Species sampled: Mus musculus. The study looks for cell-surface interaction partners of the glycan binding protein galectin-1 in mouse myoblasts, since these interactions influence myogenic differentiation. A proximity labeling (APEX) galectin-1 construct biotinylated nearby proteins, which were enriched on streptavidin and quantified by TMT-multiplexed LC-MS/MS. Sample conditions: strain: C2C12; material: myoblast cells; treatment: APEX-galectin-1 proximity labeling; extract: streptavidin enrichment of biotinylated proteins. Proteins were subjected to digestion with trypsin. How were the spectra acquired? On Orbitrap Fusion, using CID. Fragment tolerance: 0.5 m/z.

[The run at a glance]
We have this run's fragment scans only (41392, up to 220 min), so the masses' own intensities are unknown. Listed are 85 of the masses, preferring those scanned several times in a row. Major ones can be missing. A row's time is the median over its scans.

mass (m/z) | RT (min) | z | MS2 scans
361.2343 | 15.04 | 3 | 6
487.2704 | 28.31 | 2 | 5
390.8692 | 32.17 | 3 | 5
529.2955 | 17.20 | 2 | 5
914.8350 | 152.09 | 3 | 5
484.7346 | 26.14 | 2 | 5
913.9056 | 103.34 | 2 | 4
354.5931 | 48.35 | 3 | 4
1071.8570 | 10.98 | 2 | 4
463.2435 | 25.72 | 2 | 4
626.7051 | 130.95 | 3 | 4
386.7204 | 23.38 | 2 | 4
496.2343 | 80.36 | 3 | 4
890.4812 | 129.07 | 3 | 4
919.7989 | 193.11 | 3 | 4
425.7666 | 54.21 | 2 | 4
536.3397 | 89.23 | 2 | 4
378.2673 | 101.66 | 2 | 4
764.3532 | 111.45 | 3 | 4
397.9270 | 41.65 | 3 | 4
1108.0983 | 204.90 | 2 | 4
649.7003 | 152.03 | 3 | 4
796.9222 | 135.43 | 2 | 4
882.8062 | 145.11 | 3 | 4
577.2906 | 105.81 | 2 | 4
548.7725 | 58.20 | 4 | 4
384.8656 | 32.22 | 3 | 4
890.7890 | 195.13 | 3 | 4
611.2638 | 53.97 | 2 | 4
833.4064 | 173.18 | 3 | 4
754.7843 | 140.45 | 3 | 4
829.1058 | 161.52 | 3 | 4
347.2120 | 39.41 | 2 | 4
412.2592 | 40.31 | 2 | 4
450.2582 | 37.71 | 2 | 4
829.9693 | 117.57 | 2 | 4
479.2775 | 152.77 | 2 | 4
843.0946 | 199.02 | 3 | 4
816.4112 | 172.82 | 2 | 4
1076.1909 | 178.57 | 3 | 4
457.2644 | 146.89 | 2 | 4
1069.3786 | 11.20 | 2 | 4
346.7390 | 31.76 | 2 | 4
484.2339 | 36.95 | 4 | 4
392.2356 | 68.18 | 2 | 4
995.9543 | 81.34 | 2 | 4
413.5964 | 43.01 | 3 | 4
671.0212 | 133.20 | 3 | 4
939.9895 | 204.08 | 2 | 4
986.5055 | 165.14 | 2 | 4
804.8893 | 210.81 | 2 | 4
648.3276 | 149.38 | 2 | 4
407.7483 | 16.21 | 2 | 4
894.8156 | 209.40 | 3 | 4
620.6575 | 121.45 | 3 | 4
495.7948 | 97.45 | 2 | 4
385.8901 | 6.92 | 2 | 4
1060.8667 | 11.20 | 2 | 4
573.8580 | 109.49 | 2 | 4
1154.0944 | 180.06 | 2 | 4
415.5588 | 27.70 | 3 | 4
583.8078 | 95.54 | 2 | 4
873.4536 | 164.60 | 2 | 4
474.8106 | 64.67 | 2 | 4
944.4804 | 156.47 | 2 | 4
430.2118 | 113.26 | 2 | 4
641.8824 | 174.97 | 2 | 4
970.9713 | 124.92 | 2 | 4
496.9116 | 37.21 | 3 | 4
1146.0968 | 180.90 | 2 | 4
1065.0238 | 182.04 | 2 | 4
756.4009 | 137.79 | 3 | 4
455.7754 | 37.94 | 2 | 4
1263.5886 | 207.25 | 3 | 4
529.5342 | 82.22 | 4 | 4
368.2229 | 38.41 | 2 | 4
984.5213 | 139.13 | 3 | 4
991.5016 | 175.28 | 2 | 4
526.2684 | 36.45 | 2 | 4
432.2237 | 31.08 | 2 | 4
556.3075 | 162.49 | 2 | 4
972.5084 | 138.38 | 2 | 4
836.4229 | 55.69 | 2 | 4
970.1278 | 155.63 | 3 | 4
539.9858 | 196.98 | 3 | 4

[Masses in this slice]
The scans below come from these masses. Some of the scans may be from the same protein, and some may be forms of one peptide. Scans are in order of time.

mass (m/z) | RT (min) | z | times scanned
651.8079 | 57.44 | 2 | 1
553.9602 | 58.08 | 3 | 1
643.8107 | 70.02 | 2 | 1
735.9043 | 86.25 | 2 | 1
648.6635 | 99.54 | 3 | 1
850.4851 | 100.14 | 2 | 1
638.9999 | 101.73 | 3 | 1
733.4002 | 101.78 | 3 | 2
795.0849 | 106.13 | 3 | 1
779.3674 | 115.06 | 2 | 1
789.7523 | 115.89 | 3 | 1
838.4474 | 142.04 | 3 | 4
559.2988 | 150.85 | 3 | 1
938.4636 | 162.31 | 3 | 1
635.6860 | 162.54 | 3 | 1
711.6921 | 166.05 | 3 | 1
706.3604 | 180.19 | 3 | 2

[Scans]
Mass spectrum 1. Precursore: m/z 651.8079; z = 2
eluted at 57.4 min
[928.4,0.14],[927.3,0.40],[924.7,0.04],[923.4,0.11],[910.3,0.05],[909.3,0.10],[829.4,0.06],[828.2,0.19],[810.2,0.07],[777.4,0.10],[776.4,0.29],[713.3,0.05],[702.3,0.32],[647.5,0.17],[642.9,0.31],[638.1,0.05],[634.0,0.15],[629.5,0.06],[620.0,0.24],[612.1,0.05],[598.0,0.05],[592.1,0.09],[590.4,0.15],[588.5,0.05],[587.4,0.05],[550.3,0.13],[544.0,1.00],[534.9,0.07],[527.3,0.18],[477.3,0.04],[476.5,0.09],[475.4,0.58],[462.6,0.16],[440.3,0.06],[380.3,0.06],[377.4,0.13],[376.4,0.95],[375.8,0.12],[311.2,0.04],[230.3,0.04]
What each peak is:
376.4 → y1
377.4 → y1 M+1
380.3 → b3
462.6 → y6 2+
475.4 → y2
476.5 → y2 M+1
527.3 → b4
534.9 → y7-H2O 2+
544.0 → y7 2+
590.4 → y3
629.5 → y4-H2O
638.1 → b5-H2O
642.9 → parent-H2O 2+
647.5 → y4
713.3 → b6
776.4 → y5
777.4 → y5 M+1
810.2 → b7-H2O
828.2 → b7
829.4 → b7 M+1
909.3 → b8-H2O
910.3 → b8-H2O M+1
923.4 → y6
927.3 → b8
928.4 → b8 M+1
Top candidate: SEYM(+15.99)EGDVK(+229.16)
Match probability: 99%
From: Aminopeptidase N (Anpep, P97449)

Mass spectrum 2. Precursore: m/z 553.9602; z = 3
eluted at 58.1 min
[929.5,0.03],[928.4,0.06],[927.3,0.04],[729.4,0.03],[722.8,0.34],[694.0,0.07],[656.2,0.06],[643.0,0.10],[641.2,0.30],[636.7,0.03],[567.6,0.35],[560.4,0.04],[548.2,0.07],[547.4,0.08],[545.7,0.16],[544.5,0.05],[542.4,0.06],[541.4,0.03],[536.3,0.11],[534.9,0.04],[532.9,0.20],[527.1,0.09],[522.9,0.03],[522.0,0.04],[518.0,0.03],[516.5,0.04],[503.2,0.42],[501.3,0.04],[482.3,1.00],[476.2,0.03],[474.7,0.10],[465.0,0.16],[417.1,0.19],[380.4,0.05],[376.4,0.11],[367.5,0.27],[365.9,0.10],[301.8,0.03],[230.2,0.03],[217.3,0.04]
Compared with scan 1, the neutral mass is about 357.26 Da heavier. Shared peaks include scan 1's b4, b8 and y1. Shifted by that mass, divided by the ion's charge: scan 1's y6 2+ to 641.2 (y7 2+ here), y7 2+ to 722.8 (y8 2+ here).
What each peak is:
217.3 → b2
367.5 → y2 2+
376.4 → y1
417.1 → y3 2+
474.7 → y4 2+
482.3 → y8 3+
503.2 → y5 2+
527.1 → b4
567.6 → y6 2+
641.2 → y7 2+
643.0 → b9 2+
656.2 → b5
722.8 → y8 2+
927.3 → b8
Top candidate: SEYM(+15.99)EGDVK(+229.16)K(+229.16)
Match probability: 99%
From: Aminopeptidase N (Anpep, P97449)

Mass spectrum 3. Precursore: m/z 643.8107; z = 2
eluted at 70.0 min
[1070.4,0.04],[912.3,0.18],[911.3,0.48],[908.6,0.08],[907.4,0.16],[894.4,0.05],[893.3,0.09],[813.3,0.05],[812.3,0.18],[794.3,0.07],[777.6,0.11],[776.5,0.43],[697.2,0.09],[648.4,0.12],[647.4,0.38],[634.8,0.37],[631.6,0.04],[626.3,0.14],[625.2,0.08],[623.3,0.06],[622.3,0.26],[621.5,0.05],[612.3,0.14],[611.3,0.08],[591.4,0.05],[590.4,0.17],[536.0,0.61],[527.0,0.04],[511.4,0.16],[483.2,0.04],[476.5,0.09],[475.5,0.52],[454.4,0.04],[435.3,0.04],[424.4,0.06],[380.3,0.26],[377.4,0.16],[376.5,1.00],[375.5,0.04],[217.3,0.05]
Against scan 1, the neutral mass is about 15.99 Da lighter. The peaks in common include that scan's b3, y1, y2, y3, y4 and y5. Moved by the same mass: that scan's b4 to 511.4, b6 to 697.2, b7 to 812.3, b8 to 911.3, y6 to 907.4.
What each peak is:
217.3 → b2
376.5 → y1
377.4 → y1 M+1
380.3 → b3
454.4 → y6 2+
475.5 → y2
476.5 → y2 M+1
483.2 → a4
511.4 → b4
527.0 → y7-H2O 2+
536.0 → y7 2+
590.4 → y3
591.4 → y3 M+1
612.3 → a5
622.3 → b5-H2O
623.3 → b5-H2O M+1
634.8 → parent-H2O 2+
647.4 → y4
648.4 → y4 M+1
697.2 → b6
776.5 → y5
777.6 → y5 M+1
794.3 → b7-H2O
812.3 → b7
813.3 → b7 M+1
893.3 → b8-H2O
894.4 → b8-H2O M+1
907.4 → y6
908.6 → y6 M+1
911.3 → b8
912.3 → b8 M+1
1070.4 → y7
Top candidate: SEYMEGDVK(+229.16)
Match probability: 99%
From: Aminopeptidase N (Anpep, P97449)

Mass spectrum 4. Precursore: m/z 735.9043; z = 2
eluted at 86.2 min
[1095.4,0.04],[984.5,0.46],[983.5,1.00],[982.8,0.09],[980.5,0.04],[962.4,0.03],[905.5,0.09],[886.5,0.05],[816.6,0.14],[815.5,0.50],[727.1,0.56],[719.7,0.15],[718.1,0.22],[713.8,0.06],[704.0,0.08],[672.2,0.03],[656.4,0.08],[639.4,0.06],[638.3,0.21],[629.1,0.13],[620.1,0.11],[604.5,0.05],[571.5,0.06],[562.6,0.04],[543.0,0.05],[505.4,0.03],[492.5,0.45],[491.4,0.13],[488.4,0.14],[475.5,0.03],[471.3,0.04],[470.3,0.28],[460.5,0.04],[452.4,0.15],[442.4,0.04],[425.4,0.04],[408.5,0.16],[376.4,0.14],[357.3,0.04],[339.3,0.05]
What each peak is:
376.4 → y1
470.3 → b5-H2O
471.3 → b5-H2O M+1
488.4 → b5
491.4 → y2
492.5 → y7 2+
543.0 → y8 2+
571.5 → y9 2+
604.5 → y3
620.1 → y10-H2O 2+
629.1 → y10 2+
638.3 → b7-H2O
639.4 → b7-H2O M+1
656.4 → b7
727.1 → parent-H2O 2+
815.5 → y5
816.6 → y5 M+1
886.5 → y6
980.5 → b10
983.5 → y7
984.5 → y7 M+1
Top candidate: TLDGTPAPNIDK(+229.16)
Match probability: 99%
From: Aminopeptidase N (Anpep, P97449)

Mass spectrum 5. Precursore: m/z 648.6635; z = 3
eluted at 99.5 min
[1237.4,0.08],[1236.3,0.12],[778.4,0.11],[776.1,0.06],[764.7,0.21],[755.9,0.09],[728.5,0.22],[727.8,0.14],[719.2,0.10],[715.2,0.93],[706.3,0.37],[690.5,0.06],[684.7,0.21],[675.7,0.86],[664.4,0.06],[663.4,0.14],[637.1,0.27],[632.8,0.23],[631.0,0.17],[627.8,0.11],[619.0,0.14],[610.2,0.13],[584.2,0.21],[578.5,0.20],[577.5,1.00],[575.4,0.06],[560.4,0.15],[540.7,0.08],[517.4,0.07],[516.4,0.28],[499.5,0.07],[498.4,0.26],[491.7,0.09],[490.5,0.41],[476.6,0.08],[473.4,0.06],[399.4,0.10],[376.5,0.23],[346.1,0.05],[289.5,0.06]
What each peak is:
289.5 → y3 2+
346.1 → y4 2+
376.5 → y1
399.4 → b4-H2O
473.4 → y2-NH3
476.6 → y7 2+
490.5 → y2
498.4 → b5-H2O
499.5 → b5-H2O M+1
516.4 → b5
517.4 → b5 M+1
560.4 → y3-NH3
577.5 → y3
578.5 → y3 M+1
584.2 → y9 2+ or b11 2+
619.0 → b12-H2O 2+
627.8 → b12 2+
663.4 → b6
664.4 → b6 M+1
675.7 → b13-H2O 2+
684.7 → b13 2+
690.5 → y4
715.2 → y11 2+
719.2 → b14-H2O 2+
727.8 → b14 2+
764.7 → y12 2+
776.1 → b15-H2O 2+
778.4 → b7
Top candidate: ESSLVFDSQSSSISNK(+229.16)
Match probability: 99%
From: Aminopeptidase N (Anpep, P97449)

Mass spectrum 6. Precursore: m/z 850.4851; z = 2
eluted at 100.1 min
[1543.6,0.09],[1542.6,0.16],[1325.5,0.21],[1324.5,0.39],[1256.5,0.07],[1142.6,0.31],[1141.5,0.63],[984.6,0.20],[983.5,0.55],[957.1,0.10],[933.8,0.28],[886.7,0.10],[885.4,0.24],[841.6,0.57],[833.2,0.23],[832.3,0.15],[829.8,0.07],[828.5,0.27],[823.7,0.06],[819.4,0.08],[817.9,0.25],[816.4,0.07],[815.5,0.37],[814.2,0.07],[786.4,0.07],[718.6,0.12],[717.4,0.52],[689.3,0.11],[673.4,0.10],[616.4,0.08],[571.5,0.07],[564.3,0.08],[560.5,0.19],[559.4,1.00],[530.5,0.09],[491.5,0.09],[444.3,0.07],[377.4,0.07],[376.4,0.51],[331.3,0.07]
Compared with scan 4, this peptide measures about 229.16 Da heavier. Shared peaks include scan 4's y1, y2, y5, y7 and y9 2+. Moved by the same mass: scan 4's b5 to 717.4, b7 to 885.4.
What each peak is:
331.3 → b1
376.4 → y1
377.4 → y1 M+1
444.3 → b2
491.5 → y2
559.4 → b3
560.5 → b3 M+1
571.5 → y9 2+
616.4 → b4
689.3 → a5
717.4 → b5
786.4 → a6
815.5 → y5
816.4 → y5 M+1
841.6 → parent-H2O 2+
885.4 → b7
983.5 → y7
984.6 → y7 M+1
1141.5 → y9
1142.6 → y9 M+1
1256.5 → y10
1324.5 → b11
1325.5 → b11 M+1
Top candidate: (+229.16)-TLDGTPAPNIDK(+229.16)
Match probability: 99%
From: Aminopeptidase N (Anpep, P97449)

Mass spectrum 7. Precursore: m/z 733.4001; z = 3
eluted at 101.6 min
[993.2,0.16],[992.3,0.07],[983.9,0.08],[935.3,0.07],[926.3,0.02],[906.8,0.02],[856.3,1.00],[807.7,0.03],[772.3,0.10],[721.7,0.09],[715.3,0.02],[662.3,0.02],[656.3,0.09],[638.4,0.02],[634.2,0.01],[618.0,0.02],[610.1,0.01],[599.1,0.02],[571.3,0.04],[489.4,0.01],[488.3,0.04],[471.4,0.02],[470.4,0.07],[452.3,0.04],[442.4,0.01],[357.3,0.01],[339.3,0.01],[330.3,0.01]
Relative to scan 4, this peptide measures about 727.38 Da heavier. Shared peaks include that scan's b5 and b7. Shifted by that mass, divided by the ion's charge: scan 4's y7 2+ to 856.3 (y13 2+ here), y8 2+ to 906.8 (y14 2+ here), y9 2+ to 935.3 (y15 2+ here).
What each peak is:
470.4 → b5-H2O
471.4 → b5-H2O M+1
488.3 → b5
489.4 → b5 M+1
571.3 → y13 3+
656.3 → b7
772.3 → y11 2+
807.7 → y12 2+
856.3 → y13 2+
906.8 → y14 2+
935.3 → y15 2+
983.9 → y16-H2O 2+ or y16-NH3 2+
Top candidate: TLDGTPAPNIDK(+229.16)TELVER
Match probability: 90%
From: Aminopeptidase N (Anpep, P97449)

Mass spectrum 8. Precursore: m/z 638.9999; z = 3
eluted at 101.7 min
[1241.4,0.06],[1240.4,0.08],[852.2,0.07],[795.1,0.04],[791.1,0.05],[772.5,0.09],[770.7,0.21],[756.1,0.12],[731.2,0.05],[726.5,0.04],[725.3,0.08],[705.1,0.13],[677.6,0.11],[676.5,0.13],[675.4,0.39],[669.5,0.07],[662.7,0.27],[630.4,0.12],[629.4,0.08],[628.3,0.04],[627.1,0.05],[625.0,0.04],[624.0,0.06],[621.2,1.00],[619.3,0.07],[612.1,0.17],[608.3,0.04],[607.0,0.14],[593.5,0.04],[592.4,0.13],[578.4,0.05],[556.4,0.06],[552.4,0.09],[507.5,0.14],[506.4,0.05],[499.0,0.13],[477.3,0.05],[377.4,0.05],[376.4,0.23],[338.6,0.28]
What each peak is:
338.6 → y4 2+
376.4 → y1
377.4 → y1 M+1
499.0 → b6 2+
507.5 → y2
556.4 → b7 2+
578.4 → y3
592.4 → b3
593.5 → b3 M+1
621.2 → b8 2+
662.7 → y9 2+
669.5 → b9 2+
675.4 → y4
676.5 → y4 M+1
705.1 → b10 2+
770.7 → b11 2+ or y11-H2O 2+
Top candidate: K(+229.16)SFPC(+57.02)FDEPAMK(+229.16)
Match probability: 70%
Other possibilities: (+229.16)-KSFPC(+57.02)FDEPAMK(+229.16) [25%]
From: Aminopeptidase N (Anpep, P97449)

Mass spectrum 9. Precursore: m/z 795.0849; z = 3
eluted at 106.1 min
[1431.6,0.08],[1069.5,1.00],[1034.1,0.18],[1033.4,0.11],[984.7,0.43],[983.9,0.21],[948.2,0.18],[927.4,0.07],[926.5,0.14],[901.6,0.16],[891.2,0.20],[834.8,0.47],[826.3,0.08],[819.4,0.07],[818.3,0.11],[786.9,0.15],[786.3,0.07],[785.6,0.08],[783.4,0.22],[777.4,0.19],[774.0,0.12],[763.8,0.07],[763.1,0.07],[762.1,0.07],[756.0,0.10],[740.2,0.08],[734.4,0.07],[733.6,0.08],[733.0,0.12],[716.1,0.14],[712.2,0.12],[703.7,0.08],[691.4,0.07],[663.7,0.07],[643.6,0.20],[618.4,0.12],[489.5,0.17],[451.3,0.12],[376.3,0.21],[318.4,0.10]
What each peak is:
318.4 → b3
376.3 → y1
451.3 → y6 2+
489.5 → y2
618.4 → y3
643.6 → y10 2+
712.2 → y11 2+
733.0 → b15-H2O 2+
733.6 → y4
762.1 → y20 3+
786.3 → y5-H2O
834.8 → y14 2+
891.2 → y15 2+
901.6 → y6
926.5 → y16 2+
948.2 → b19 2+
983.9 → y17 2+
1033.4 → y18 2+
1069.5 → y19 2+
Top candidate: VM(+15.99)AVDALASSHPLSSPADEIK(+229.16)
Match probability: 99%
From: Aminopeptidase N (Anpep, P97449)

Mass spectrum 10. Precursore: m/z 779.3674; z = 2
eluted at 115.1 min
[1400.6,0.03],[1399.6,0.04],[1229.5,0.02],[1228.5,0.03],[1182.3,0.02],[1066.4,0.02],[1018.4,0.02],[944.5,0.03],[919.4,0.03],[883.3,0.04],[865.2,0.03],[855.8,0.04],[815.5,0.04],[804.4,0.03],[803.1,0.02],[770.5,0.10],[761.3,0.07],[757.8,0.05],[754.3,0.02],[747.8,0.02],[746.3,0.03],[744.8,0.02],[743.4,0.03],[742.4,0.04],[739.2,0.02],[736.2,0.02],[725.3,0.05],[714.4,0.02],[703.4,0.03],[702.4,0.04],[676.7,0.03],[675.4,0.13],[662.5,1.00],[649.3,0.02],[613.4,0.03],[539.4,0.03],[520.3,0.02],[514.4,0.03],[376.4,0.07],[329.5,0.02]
What each peak is:
376.4 → y1
662.5 → y9 2+
675.4 → y4
754.3 → b6
770.5 → parent-H2O 2+
804.4 → y5
865.2 → b7-H2O
883.3 → b7
919.4 → y6
1066.4 → y7
1182.3 → b10
Top candidate: SFPC(+57.02)FDEPAMK(+229.16)
Match probability: 99%
From: Aminopeptidase N (Anpep, P97449)

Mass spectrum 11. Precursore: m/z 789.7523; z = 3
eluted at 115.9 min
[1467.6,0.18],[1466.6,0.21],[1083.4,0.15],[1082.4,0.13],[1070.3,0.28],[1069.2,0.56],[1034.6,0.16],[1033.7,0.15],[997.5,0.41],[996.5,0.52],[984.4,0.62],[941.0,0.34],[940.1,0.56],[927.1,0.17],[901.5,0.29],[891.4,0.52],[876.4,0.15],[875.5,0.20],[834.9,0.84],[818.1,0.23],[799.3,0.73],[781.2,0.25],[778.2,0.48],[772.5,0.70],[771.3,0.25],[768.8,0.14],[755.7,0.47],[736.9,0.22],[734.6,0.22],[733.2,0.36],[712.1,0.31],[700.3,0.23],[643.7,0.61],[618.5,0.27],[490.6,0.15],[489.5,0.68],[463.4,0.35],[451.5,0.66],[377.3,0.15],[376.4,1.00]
Against scan 9, this peptide measures about 16.00 Da lighter. Shared peaks include that scan's y6, y6 2+, y10 2+, y11 2+, y14 2+, y15 2+, y18 2+ and y19 2+. Moved by the same mass, divided by the ion's charge: that scan's b19 2+ to 940.1.
What each peak is:
376.4 → y1
377.3 → y1 M+1
451.5 → y6 2+
489.5 → y2
490.6 → y2 M+1
618.5 → y3
643.7 → y10 2+
700.3 → b7
712.1 → y11 2+
733.2 → y4
755.7 → y12 2+
771.3 → b8
799.3 → y13 2+
818.1 → b17 2+
834.9 → y14 2+
875.5 → b18 2+
891.4 → y15 2+
901.5 → y6
940.1 → b19 2+
984.4 → y17 2+
996.5 → b20 2+
1033.7 → y18 2+
1069.2 → y19 2+
1082.4 → b11
1466.6 → b15
1467.6 → b15 M+1
Top candidate: VMAVDALASSHPLSSPADEIK(+229.16)
Match probability: 99%
From: Aminopeptidase N (Anpep, P97449)

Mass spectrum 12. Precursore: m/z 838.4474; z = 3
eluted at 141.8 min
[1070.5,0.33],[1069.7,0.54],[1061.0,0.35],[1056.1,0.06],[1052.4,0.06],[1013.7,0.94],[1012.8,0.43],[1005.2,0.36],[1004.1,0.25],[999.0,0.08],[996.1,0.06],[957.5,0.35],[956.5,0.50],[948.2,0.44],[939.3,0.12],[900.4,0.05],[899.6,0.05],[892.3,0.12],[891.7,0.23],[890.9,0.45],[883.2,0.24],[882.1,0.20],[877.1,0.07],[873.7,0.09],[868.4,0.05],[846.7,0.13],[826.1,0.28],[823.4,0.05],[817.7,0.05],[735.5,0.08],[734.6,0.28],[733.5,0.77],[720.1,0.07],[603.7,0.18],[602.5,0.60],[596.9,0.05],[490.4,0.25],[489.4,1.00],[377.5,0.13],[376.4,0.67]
What each peak is: none made
Top candidate: unidentified

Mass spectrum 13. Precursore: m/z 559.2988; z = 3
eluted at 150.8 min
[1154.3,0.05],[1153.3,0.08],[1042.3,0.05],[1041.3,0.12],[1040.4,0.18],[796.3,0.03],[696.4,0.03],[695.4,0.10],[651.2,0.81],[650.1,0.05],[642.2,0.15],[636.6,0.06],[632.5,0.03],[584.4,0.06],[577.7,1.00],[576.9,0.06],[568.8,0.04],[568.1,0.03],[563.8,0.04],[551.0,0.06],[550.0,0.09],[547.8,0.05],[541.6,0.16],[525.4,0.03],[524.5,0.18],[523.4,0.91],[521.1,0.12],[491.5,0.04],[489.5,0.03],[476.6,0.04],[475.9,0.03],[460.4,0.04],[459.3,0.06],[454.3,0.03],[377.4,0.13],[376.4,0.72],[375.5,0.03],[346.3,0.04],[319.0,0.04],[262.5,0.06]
What each peak is:
376.4 → y1
377.4 → y1 M+1
454.3 → b8-H2O 2+
491.5 → y6 2+
521.1 → b9 2+
523.4 → y2
524.5 → y2 M+1
547.8 → y7 2+
577.7 → b10 2+
636.6 → y3
642.2 → b11-H2O 2+
651.2 → b11 2+
695.4 → b6
696.4 → b6 M+1
796.3 → b7
1040.4 → b9
1041.3 → b9 M+1
Top candidate: M(+15.99)LSSFLTEDLFK(+229.16)
Match probability: 99%
From: Aminopeptidase N (Anpep, P97449)

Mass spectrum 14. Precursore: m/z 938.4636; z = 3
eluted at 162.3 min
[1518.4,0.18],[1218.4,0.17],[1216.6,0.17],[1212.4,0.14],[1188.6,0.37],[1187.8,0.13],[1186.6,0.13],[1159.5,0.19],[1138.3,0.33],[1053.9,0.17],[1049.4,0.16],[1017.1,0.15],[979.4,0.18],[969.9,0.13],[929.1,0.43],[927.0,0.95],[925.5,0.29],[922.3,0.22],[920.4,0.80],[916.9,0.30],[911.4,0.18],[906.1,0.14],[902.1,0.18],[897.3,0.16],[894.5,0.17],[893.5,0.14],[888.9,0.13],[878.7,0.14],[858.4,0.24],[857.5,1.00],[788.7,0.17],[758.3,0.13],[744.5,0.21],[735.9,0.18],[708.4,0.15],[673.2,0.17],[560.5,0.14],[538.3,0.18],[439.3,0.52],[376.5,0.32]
What each peak is:
439.3 → y3
538.3 → y4
560.5 → b3 or y9-H2O 2+
673.2 → b4
708.4 → y6
744.5 → b5
857.5 → b6
858.4 → b6 M+1
894.5 → y7
979.4 → y17 2+
1053.9 → b17 2+
1138.3 → b19 2+
1216.6 → b9
Top candidate: (+229.16)-SDQIALPDFNAGAM(+15.99)ENWGLVTYR
Match probability: 90%
From: Aminopeptidase N (Anpep, P97449)

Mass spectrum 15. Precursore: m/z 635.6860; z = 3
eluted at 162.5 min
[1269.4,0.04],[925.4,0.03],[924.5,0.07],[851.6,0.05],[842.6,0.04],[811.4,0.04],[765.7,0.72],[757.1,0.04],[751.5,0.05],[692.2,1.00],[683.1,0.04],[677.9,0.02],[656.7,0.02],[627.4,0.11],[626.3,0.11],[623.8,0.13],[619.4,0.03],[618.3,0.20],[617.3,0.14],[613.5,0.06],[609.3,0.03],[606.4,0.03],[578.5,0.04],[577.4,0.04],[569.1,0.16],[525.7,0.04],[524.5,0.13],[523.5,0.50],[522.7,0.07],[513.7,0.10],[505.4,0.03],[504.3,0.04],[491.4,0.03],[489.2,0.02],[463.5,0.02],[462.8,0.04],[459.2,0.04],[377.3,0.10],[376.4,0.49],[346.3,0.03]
Compared with scan 13, this peptide measures about 229.16 Da heavier. Shared peaks include scan 13's y1, y2 and y6 2+. Moved by the same mass, divided by the ion's charge: scan 13's b6 to 924.5, b10 2+ to 692.2, b11 2+ to 765.7.
What each peak is:
376.4 → y1
462.8 → b6 2+
491.4 → y6 2+
504.3 → b7-H2O 2+
513.7 → b7 2+
523.5 → y2
524.5 → y2 M+1
569.1 → b8-H2O 2+
577.4 → b3
618.3 → y3-H2O
626.3 → b9-H2O 2+
683.1 → b10-H2O 2+
692.2 → b10 2+
751.5 → y4
765.7 → b11 2+
811.4 → b5
924.5 → b6
925.4 → b6 M+1
Top candidate: (+229.16)-M(+15.99)LSSFLTEDLFK(+229.16)
Match probability: 99%
From: Aminopeptidase N (Anpep, P97449)

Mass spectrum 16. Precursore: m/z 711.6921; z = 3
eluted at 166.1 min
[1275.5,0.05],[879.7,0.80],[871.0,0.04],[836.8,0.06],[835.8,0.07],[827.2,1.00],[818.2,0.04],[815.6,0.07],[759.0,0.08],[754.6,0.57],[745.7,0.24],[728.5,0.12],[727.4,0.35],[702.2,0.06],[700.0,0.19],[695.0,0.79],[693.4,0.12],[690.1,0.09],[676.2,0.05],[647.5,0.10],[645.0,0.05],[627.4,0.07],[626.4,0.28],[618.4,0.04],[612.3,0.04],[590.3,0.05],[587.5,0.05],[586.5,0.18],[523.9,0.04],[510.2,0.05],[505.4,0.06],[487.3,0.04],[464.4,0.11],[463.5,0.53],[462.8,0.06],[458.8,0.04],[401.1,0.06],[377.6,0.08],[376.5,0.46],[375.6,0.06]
What each peak is:
376.5 → y1
377.6 → y1 M+1
463.5 → y2
464.4 → y2 M+1
586.5 → y8-H2O 2+
626.4 → y3
627.4 → y3 M+1
647.5 → b11 2+
695.0 → b12-H2O 2+
702.2 → b6
727.4 → y4
728.5 → y4 M+1
745.7 → b13-H2O 2+
754.6 → b13 2+
827.2 → b14-H2O 2+
879.7 → b15 2+
1275.5 → b11-H2O
Top candidate: TPDQIM(+15.99)ELFDSITYSK(+229.16)
Match probability: 85%
Other possibilities: TP(+15.99)DQIMELFDSITYSK(+229.16) [5%]
From: Aminopeptidase N (Anpep, P97449)

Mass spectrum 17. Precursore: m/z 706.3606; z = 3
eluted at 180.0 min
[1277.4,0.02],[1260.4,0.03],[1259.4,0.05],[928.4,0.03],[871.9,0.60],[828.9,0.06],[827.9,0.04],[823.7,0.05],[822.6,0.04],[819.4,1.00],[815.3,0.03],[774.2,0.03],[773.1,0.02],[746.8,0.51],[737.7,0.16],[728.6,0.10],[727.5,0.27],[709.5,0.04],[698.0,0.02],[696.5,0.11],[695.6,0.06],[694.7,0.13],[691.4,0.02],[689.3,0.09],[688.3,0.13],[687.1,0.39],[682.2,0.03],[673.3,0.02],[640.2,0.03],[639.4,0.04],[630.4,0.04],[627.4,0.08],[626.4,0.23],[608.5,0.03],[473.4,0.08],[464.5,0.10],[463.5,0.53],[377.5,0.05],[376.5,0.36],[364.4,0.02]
Compared with scan 16, the neutral mass is about 15.99 Da lighter. Shared peaks include scan 16's y1, y2, y3 and y4. Moved by the same mass, divided by the ion's charge: scan 16's b11 2+ to 639.4, b13 2+ to 746.8.
What each peak is:
364.4 → y4 2+
376.5 → y1
377.5 → y1 M+1
463.5 → y2
464.5 → y2 M+1
608.5 → y3-H2O
626.4 → y3
627.4 → y3 M+1
630.4 → b11-H2O 2+
639.4 → b11 2+
687.1 → b12-H2O 2+
709.5 → y4-H2O
727.5 → y4
728.6 → y4 M+1
737.7 → b13-H2O 2+
746.8 → b13 2+
773.1 → y11-H2O 2+
815.3 → b7
819.4 → b14-H2O 2+
822.6 → y5-H2O
823.7 → y5-NH3
827.9 → b14 2+
928.4 → b8
Top candidate: TPDQIMELFDSITYSK(+229.16)
Match probability: 99%
From: Aminopeptidase N (Anpep, P97449)

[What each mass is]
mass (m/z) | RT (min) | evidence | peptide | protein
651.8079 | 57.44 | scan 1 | SEYM(+15.99)EGDVK(+229.16) | Anpep
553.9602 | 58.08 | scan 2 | SEYM(+15.99)EGDVK(+229.16)K(+229.16) | Anpep
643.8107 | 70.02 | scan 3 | SEYMEGDVK(+229.16) | Anpep
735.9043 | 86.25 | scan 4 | TLDGTPAPNIDK(+229.16) | Anpep
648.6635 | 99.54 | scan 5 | ESSLVFDSQSSSISNK(+229.16) | Anpep
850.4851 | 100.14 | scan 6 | (+229.16)-TLDGTPAPNIDK(+229.16) | Anpep
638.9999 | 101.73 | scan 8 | K(+229.16)SFPC(+57.02)FDEPAMK(+229.16) (site uncertain) | Anpep
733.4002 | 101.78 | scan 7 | TLDGTPAPNIDK(+229.16)TELVER | Anpep
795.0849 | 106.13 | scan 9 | VM(+15.99)AVDALASSHPLSSPADEIK(+229.16) | Anpep
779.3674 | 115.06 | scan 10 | SFPC(+57.02)FDEPAMK(+229.16) | Anpep
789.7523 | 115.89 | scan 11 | VMAVDALASSHPLSSPADEIK(+229.16) | Anpep
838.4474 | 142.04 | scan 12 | no label | -
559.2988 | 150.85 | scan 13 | M(+15.99)LSSFLTEDLFK(+229.16) | Anpep
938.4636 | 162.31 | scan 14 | (+229.16)-SDQIALPDFNAGAM(+15.99)ENWGLVTYR | Anpep
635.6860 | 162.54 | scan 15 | (+229.16)-M(+15.99)LSSFLTEDLFK(+229.16) | Anpep
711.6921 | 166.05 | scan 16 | TPDQIM(+15.99)ELFDSITYSK(+229.16) (site uncertain) | Anpep
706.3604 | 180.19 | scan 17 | TPDQIMELFDSITYSK(+229.16) | Anpep

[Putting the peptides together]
- Scans 1, 2, 3, 4, 5, 6, 7, 8, 9, 10, 11, 13, 14, 15, 16 and 17: 11 peptides of Aminopeptidase N (Anpep, P97449). These scans cover residues 141-158, 196-205, 219-230, 340-378, 442-478 and 485-496 of its 966 residues.